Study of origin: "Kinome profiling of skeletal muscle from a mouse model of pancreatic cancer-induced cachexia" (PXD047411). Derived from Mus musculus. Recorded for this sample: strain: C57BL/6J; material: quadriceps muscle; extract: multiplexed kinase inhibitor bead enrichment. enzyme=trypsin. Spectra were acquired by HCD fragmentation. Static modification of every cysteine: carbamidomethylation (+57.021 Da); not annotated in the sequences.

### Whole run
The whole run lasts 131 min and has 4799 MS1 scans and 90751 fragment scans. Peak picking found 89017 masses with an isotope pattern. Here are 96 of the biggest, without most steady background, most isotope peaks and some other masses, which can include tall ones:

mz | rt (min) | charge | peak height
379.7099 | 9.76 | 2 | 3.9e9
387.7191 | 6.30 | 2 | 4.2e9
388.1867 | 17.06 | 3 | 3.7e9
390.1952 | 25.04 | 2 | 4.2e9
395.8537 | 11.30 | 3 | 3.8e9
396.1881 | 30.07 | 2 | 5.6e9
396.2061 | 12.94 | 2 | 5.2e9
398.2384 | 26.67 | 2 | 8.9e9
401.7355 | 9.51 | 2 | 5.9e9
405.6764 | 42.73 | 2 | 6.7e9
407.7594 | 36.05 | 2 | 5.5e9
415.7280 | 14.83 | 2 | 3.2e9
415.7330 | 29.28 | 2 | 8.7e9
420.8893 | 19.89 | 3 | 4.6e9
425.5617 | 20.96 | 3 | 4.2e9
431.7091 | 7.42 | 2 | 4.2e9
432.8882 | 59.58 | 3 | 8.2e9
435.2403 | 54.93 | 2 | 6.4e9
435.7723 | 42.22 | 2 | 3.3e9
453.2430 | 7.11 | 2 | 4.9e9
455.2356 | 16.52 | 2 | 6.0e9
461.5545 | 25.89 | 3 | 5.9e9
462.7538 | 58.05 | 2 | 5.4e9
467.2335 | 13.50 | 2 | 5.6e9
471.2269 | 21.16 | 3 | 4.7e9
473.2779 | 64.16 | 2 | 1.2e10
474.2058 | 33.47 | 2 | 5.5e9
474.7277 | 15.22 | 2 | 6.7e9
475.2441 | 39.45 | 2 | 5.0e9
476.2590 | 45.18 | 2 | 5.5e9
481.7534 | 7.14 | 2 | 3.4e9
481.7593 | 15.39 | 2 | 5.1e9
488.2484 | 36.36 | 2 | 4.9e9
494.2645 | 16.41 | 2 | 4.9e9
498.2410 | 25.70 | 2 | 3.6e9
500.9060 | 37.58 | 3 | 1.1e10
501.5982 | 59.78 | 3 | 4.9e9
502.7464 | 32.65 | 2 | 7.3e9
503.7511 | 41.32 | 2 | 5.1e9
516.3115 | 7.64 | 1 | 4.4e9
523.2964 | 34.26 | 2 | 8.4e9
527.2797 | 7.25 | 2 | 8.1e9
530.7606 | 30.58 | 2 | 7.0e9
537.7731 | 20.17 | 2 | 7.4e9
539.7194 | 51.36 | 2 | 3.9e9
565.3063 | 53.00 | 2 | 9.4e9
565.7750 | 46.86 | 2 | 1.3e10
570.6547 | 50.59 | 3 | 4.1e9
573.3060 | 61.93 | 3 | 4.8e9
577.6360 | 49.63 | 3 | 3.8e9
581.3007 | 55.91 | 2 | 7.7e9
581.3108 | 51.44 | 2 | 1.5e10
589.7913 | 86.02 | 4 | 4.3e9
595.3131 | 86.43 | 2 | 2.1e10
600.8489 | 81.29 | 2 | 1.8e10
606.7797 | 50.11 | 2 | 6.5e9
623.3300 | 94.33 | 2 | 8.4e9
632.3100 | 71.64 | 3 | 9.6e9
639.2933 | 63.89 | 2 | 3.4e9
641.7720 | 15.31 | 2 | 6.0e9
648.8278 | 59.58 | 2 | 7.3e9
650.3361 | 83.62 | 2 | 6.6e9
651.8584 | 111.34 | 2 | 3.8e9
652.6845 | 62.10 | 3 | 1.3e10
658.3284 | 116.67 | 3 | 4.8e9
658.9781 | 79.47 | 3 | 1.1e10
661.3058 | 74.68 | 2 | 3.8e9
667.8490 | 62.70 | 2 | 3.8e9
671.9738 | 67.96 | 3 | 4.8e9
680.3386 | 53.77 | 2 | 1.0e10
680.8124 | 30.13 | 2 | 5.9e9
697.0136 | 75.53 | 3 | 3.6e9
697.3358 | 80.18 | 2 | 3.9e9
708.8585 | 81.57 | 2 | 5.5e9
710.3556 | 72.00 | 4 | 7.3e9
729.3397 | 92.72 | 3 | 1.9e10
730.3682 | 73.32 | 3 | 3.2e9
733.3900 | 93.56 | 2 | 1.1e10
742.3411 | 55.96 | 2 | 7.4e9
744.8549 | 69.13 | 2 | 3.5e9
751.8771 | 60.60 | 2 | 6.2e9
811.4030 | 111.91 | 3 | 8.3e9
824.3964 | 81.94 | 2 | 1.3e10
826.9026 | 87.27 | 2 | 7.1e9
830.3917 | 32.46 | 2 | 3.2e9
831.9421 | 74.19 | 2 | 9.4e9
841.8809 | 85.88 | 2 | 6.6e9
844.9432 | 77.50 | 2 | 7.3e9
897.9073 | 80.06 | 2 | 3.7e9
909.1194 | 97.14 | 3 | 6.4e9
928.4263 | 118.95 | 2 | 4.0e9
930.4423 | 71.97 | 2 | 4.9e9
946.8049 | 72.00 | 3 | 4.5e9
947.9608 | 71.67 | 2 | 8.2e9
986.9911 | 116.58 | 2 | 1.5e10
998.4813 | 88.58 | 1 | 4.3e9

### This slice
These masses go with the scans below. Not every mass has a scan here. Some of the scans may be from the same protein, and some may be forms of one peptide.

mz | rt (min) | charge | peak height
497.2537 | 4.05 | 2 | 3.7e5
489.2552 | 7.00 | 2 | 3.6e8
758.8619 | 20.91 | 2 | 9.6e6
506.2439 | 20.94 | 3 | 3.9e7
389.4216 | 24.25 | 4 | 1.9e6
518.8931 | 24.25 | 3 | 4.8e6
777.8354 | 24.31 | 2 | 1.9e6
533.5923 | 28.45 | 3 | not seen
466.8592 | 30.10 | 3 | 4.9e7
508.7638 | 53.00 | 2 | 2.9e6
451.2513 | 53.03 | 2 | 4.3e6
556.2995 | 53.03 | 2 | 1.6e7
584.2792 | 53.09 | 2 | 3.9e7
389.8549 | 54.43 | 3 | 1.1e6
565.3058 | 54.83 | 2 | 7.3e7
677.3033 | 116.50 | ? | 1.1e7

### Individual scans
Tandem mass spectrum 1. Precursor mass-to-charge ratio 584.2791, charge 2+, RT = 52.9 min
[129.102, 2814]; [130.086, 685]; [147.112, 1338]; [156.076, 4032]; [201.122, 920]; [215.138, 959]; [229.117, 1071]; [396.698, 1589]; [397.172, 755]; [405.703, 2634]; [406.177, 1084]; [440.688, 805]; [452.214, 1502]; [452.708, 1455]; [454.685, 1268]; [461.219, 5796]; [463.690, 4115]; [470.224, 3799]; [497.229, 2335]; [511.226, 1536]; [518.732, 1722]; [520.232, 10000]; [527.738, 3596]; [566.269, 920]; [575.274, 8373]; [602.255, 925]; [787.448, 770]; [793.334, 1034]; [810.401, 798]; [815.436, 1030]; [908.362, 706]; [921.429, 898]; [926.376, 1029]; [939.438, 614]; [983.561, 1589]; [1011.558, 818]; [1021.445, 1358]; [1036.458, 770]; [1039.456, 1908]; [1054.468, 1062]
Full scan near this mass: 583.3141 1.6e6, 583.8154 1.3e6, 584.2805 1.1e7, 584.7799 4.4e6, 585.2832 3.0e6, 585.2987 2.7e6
ID: LDEAEQLALK and a calcium ion in place of two protons (+37.947 Da), position not fixed by the fragments (prob. 45%); alternatively LDEAEQIALK with a calcium ion in place of two protons (+37.947 Da) (unlocalised) (prob. 45%)
Source protein: Myosin-4 (Myh4, Q5SX39) (or a close relative)
Fragment assignments for the leading candidate: y1 147.112, y7 810.401, y7 2+ 405.703, y8 939.438, y8 2+ 470.224, y9 1054.468, y9 2+ 527.738, b2 229.117, b8 908.362, b9 1021.445, y1-H2O 129.102, y1-NH3 130.086, y7-H2O 2+ 396.698, y8-H2O 921.429, y8-H2O 2+ 461.219, y9-H2O 1036.458, y9-H2O 2+ 518.732, a2 201.122, p-H2O 2+ 575.274

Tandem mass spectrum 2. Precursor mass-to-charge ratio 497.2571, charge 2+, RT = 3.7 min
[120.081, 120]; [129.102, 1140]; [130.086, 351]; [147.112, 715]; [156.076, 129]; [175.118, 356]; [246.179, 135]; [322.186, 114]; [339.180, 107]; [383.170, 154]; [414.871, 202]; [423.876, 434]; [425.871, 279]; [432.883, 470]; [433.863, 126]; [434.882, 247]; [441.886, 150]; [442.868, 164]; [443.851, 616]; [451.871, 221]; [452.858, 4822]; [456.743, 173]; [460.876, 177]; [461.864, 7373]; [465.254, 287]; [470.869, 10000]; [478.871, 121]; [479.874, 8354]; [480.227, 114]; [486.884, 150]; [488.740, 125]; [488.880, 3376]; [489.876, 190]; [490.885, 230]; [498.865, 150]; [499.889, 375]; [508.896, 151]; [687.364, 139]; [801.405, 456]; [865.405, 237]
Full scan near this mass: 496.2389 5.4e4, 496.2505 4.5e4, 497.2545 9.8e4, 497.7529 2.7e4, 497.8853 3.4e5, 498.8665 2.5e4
ID: KNM[Oxidation]EQTVK (prob. 90%)
Source protein: Myosin-4 (Myh4, Q5SX39) (or a close relative)
Fragment assignments: y1 147.112, y2 246.179, y7 865.405, y1-H2O 129.102, y1-NH3 130.086, y6-CH4SO 687.364, y7-CH4SO 801.405, p-CH4SO 2+ 465.254, p-NH3 2+ 488.740

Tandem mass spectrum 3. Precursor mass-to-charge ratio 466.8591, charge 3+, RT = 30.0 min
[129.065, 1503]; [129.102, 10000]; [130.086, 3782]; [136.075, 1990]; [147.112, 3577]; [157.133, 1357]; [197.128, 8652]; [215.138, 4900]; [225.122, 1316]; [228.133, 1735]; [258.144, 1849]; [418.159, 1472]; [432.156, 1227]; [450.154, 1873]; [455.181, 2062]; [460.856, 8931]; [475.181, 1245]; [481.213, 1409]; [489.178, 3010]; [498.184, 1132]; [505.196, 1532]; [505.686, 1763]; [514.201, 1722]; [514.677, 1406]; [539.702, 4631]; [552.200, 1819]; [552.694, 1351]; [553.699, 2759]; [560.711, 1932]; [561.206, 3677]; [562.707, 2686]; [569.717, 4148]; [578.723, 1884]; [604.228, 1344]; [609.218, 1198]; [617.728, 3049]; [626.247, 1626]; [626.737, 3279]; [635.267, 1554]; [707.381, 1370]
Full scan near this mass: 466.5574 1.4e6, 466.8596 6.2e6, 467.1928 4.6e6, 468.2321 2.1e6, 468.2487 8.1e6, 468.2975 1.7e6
ID: ELENEVENEQK, carrying a calcium ion in place of two protons (+37.947 Da) at an undetermined site (prob. 40%); alternatively another sequence or form (prob. 60%)
Source protein: Myosin-4 (Myh4, Q5SX39), if the peptide is right
Fragment assignments: y1 147.112, y8 2+ 514.201, y9 2+ 578.723, y10 2+ 635.267, y1-H2O 129.102, y1-NH3 130.086, y2-NH3 258.144, y8-H2O 2+ 505.196, y8-NH3 2+ 505.686, y9-H2O 2+ 569.717, b2-H2O 225.122, a2 215.138, p-H2O 3+ 460.856

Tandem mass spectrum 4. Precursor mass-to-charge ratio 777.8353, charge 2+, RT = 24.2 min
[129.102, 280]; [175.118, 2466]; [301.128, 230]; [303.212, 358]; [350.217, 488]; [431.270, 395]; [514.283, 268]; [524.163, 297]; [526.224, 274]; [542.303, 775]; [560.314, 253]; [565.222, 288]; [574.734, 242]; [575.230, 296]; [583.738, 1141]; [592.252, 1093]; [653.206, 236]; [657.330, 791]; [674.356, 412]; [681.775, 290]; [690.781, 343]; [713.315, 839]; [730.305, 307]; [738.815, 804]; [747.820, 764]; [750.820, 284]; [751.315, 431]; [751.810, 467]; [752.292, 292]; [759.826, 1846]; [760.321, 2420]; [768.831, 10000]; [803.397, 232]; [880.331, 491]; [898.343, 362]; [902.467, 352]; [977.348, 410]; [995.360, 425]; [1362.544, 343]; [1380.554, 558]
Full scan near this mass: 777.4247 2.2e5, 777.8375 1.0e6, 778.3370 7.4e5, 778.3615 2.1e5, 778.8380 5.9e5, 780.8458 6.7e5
ID: ELENEVENEQKR with a calcium ion in place of two protons (+37.947 Da); the site is not settled (prob. 90%)
Source protein: Myosin-4 (Myh4, Q5SX39)
Fragment assignments: y1 175.118, y2 303.212, y3 431.270, y4 560.314, y5 674.356, y6 803.397, y7 902.467, y11 2+ 713.315, b4 524.163, b5 653.206, b8 995.360, b11 1380.554, b11 2+ 690.781, y4-H2O 542.303, y5-NH3 657.330, b8-H2O 977.348, b11-H2O 1362.544, b11-H2O 2+ 681.775, p-H2O 2+ 768.831

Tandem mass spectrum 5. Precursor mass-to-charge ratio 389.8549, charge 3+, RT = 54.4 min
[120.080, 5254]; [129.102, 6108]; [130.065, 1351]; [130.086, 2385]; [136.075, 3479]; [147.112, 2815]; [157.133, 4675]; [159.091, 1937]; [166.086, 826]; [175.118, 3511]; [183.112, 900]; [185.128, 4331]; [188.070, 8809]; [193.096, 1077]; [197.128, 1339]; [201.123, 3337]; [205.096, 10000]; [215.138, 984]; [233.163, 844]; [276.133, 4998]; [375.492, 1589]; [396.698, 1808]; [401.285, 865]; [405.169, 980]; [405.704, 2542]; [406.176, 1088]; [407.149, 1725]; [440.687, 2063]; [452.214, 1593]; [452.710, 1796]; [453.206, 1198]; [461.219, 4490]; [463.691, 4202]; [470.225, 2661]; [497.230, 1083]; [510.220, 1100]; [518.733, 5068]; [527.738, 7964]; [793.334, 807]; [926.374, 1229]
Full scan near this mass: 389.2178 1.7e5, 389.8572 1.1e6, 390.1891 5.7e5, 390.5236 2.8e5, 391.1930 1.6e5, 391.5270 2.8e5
ID: LDEAEQLALK plus a calcium ion in place of two protons (+37.947 Da), site not determined (prob. 20%); alternatively LDEAEQIALK with a calcium ion in place of two protons (+37.947 Da) (unlocalised) (prob. 20%); alternatively another sequence or form (prob. 60%)
Source protein: Myosin-4 (Myh4, Q5SX39) (or a close relative), if the peptide is right
Fragment assignments for the leading candidate: y1 147.112, y7 2+ 405.704, y8 2+ 470.225, y9 2+ 527.738, y1-H2O 129.102, y1-NH3 130.086, y7-H2O 2+ 396.698, y8-H2O 2+ 461.219, y9-H2O 2+ 518.733, a2 201.123

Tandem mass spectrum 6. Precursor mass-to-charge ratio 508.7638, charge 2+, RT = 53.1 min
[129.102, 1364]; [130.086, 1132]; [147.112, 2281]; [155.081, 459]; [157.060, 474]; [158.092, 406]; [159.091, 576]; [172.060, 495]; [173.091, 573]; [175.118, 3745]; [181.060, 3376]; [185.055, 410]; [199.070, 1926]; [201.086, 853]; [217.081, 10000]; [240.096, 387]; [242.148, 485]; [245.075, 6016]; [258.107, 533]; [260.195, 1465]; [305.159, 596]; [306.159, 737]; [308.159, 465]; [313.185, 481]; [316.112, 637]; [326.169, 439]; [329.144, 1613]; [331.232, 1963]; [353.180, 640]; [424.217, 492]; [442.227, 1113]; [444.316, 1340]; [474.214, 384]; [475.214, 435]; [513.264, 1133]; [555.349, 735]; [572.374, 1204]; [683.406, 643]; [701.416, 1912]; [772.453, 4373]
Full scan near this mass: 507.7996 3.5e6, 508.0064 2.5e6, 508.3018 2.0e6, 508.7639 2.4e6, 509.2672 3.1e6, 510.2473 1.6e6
ID: DEAEQLALK (prob. 50%); alternatively DEAEQIALK (prob. 50%)
Source protein: Myosin-4 (Myh4, Q5SX39) (or a close relative)
Fragment assignments for the leading candidate: y1 147.112, y2 260.195, y3 331.232, y4 444.316, y5 572.374, y6 701.416, y7 772.453, b2 245.075, b3 316.112, y1-H2O 129.102, y1-NH3 130.086, y5-NH3 555.349, y6-H2O 683.406, a2 217.081, int EA-CO 173.091, int EA 201.086, int EQ-H2O 240.096, int QL 242.148, int EQ 258.107, int QLA 313.185, int AEQ 329.144, int AEQL 442.227

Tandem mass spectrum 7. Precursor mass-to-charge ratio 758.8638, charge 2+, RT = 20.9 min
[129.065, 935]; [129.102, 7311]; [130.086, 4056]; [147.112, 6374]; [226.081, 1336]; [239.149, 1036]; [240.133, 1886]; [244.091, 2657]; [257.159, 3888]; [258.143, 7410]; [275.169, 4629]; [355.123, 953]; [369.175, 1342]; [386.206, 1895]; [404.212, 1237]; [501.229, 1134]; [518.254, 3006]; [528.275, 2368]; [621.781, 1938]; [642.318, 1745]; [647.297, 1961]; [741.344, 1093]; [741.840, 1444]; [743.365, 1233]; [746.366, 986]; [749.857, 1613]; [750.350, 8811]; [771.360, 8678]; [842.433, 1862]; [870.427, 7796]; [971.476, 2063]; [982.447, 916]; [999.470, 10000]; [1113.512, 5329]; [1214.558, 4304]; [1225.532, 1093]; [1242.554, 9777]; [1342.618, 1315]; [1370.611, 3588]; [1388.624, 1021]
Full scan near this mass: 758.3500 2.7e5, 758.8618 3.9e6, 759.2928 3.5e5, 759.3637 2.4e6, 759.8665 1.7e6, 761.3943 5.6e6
ID: RELENEVENEQK (prob. 99%)
Source protein: Myosin-4 (Myh4, Q5SX39)
Fragment assignments: y1 147.112, y2 275.169, y3 404.212, y4 518.254, y5 647.297, y6 746.366, b4 528.275, b5 642.318, b6 771.360, b7 870.427, b8 999.470, b9 1113.512, b10 1242.554, b10 2+ 621.781, b11 1370.611, y1-H2O 129.102, y1-NH3 130.086, y2-H2O 257.159, y2-NH3 258.143, y3-H2O 386.206, y4-NH3 501.229, y10-NH3 1214.558, y11-H2O 1342.618, b8-NH3 982.447, b10-NH3 1225.532, a6 743.365, a7 842.433, a8 971.476, p-H2O 2+ 749.857, p-NH3 2+ 750.350, int EN-H2O 226.081, int EN 244.091

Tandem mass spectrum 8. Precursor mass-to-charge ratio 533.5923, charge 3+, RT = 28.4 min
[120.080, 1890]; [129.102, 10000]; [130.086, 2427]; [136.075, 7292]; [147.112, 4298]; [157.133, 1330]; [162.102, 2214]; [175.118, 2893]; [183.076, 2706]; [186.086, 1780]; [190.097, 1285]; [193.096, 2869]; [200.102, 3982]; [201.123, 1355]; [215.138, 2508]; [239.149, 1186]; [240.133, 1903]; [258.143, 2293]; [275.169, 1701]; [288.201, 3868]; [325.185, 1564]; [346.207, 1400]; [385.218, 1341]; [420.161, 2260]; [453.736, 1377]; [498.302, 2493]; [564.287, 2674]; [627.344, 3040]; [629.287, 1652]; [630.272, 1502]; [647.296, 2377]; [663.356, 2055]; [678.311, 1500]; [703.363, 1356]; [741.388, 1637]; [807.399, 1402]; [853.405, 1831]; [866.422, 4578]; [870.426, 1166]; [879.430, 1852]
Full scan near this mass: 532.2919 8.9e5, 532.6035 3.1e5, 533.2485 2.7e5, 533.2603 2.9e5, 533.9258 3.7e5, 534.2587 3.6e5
ID: none found

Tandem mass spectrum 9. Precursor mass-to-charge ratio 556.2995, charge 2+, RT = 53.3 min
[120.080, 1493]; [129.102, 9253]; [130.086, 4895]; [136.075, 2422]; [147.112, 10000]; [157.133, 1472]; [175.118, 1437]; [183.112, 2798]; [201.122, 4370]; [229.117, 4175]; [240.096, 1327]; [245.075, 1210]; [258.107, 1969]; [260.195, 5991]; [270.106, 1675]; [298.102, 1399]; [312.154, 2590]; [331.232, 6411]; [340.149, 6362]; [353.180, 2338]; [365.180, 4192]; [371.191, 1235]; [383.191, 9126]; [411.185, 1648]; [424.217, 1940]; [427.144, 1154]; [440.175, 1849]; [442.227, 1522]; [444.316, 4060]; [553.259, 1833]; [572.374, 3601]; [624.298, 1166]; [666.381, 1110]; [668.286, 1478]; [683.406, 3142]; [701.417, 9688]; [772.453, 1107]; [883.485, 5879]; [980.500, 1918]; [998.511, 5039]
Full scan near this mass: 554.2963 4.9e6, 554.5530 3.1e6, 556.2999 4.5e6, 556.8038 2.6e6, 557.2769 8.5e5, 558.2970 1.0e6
ID: LDE[Dehydrated]AEQLALK (prob. 45%); alternatively LDE[Dehydrated]AEQIALK (prob. 45%)
Source protein: Myosin-4 (Myh4, Q5SX39) (or a close relative)
Fragment assignments for the leading candidate: y1 147.112, y2 260.195, y3 331.232, y4 444.316, y5 572.374, y6 701.417, y7 772.453, y8 883.485, y9 998.511, b2 229.117, b3 340.149, b4 411.185, b6 668.286, y1-H2O 129.102, y1-NH3 130.086, y6-H2O 683.406, y9-H2O 980.500, a2 201.122, a3 312.154, a4 383.191, int EQ-H2O 240.096, int EQ 258.107, int DE[Dehydrated]A 298.102, int EQL-H2O 353.180, int EQL 371.191, int DE[Dehydrated]AE 427.144, int E[Dehydrated]AEQ 440.175, int AEQL 442.227

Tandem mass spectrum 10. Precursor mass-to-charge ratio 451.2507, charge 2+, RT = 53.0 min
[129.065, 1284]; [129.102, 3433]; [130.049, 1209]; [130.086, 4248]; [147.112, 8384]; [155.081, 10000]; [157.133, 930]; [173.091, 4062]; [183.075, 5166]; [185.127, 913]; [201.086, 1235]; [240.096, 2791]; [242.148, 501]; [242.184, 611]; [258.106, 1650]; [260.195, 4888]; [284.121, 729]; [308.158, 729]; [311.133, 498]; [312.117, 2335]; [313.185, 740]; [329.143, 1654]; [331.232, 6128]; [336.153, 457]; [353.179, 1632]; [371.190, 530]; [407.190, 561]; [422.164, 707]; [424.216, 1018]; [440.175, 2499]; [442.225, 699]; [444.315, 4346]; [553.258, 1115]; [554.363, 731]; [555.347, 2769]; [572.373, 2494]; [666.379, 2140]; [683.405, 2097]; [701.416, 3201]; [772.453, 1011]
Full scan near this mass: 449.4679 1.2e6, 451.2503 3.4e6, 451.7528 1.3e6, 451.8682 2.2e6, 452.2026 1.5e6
ID: EAEQLALK (prob. 50%); alternatively EAEQIALK (prob. 50%)
Source protein: Myosin-4 (Myh4, Q5SX39) (or a close relative)
Fragment assignments for the leading candidate: y1 147.112, y2 260.195, y3 331.232, y4 444.315, y5 572.373, y6 701.416, y7 772.453, b2 201.086, y1-H2O 129.102, y1-NH3 130.086, y2-H2O 242.184, y5-NH3 555.347, y6-H2O 683.405, b2-H2O 183.075, b3-H2O 312.117, b4-H2O 440.175, b5-H2O 553.258, a2 173.091, int LA-CO 157.133, int LA 185.127, int EQ-H2O 240.096, int QL 242.148, int EQ 258.106, int AEQ-H2O 311.133, int QLA 313.185, int AEQ 329.143, int EQL-H2O 353.179, int EQL 371.190, int AEQL 442.225

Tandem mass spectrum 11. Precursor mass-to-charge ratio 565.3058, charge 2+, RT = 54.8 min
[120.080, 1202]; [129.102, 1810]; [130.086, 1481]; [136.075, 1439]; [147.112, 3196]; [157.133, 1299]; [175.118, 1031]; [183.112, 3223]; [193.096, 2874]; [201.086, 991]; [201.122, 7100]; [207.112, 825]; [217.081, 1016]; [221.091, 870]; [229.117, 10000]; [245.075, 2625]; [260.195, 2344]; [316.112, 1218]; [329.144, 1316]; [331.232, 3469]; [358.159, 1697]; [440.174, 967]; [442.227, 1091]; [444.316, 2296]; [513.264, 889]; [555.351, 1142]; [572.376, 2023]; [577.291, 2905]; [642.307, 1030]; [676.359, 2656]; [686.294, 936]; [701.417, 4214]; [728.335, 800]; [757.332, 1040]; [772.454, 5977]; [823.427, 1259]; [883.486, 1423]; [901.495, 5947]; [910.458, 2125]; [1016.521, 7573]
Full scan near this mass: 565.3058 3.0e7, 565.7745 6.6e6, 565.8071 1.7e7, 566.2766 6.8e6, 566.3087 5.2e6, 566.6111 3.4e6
ID: LDEAEQLALK (prob. 50%); alternatively LDEAEQIALK (prob. 50%)
Source protein: Myosin-4 (Myh4, Q5SX39) (or a close relative)
Fragment assignments for the leading candidate: y1 147.112, y2 260.195, y3 331.232, y4 444.316, y5 572.376, y6 701.417, y7 772.454, y8 901.495, y9 1016.521, b2 229.117, b3 358.159, b6 686.294, y1-H2O 129.102, y1-NH3 130.086, y5-NH3 555.351, y8-H2O 883.486, a2 201.122, int EA 201.086, int DE-CO 217.081, int DE 245.075, int DEA 316.112, int AEQ 329.144, int AEQL 442.227
Looks chimeric with: GYSFVTTAER, charge 2, m/z 565.77; its peaks: y1 175.118, b2 221.091, y5 577.291, y6 676.359, y7 823.427, y8 910.458

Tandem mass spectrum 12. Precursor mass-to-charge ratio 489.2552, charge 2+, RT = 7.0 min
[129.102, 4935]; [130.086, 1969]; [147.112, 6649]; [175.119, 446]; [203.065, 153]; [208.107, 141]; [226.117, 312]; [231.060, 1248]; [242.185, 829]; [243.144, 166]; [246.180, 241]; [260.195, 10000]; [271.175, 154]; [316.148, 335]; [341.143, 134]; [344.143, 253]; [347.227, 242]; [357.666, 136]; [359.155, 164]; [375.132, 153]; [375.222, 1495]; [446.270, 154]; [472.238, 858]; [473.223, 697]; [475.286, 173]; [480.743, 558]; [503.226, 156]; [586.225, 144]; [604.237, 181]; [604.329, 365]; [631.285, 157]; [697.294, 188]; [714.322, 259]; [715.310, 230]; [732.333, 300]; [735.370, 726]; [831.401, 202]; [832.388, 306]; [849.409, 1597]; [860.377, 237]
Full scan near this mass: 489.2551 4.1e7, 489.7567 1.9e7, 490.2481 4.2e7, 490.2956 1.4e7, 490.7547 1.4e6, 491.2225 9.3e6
Relative to scan 2, the neutral mass is about 16.00 Da lighter. Recurring here: scan 2's y1 and y2. Moved by the same mass: scan 2's y7 to 849.409.
ID: KNMEQTVK (prob. 99%)
Source protein: Myosin-4 (Myh4, Q5SX39) (or a close relative)
Fragment assignments: y1 147.112, y2 246.180, y3 347.227, y4 475.286, y5 604.329, y6 735.370, y7 849.409, b2 243.144, b4 503.226, b5 631.285, b5 2+ 316.148, b6 732.333, b7 831.401, y1-H2O 129.102, y1-NH3 130.086, y7-NH3 832.388, b2-NH3 226.117, b6-H2O 714.322, b6-NH3 715.310, b6-H2O 2+ 357.666, p-NH3 2+ 480.743, int EQT-H2O 341.143, int EQT 359.155, int NME 375.132

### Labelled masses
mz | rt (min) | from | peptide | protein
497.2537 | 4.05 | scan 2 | KNM[Oxidation]EQTVK | Myh4 (or a close relative)
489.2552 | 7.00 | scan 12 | KNMEQTVK | Myh4 (or a close relative)
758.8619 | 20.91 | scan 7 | RELENEVENEQK | Myh4
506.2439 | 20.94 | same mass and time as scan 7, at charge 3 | RELENEVENEQK | Myh4
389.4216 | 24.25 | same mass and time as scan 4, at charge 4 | ELENEVENEQKR, carrying a calcium ion in place of two protons (+37.947 Da) at an undetermined site | Myh4
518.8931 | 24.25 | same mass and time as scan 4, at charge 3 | ELENEVENEQKR with a calcium ion in place of two protons (+37.947 Da) (unlocalised) | Myh4
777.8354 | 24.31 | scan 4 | ELENEVENEQKR + a calcium ion in place of two protons (+37.947 Da) (site open) | Myh4
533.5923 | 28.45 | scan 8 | not assigned | -
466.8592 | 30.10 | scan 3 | ELENEVENEQK with a calcium ion in place of two protons (+37.947 Da) (unlocalised) (only a guess) | Myh4, if the peptide is right
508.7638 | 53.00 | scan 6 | DEAEQLALK (I or L uncertain) | Myh4 (or a close relative)
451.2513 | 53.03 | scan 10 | EAEQLALK (I or L uncertain) | Myh4 (or a close relative)
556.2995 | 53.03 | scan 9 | LDE[Dehydrated]AEQLALK (I or L uncertain) | Myh4 (or a close relative)
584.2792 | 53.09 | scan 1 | LDEAEQLALK, carrying a calcium ion in place of two protons (+37.947 Da) at an undetermined site (I or L uncertain) | Myh4 (or a close relative)
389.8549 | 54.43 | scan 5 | LDEAEQLALK, carrying a calcium ion in place of two protons (+37.947 Da) at an undetermined site (only a guess) | Myh4 (or a close relative), if the peptide is right
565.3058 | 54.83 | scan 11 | LDEAEQLALK (I or L uncertain) | Myh4 (or a close relative)
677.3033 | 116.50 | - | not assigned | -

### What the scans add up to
- Scans 1, 2, 4, 6, 7, 9, 10, 11 and 12: 6 peptides of Myosin-4 (Myh4, Q5SX39). These scans cover residues 1788-1795, 1801-1810 and 1824-1836 of its 1939 residues. 4 of the peptides could also come from a close relative. Scans 3 and 5 may belong here too.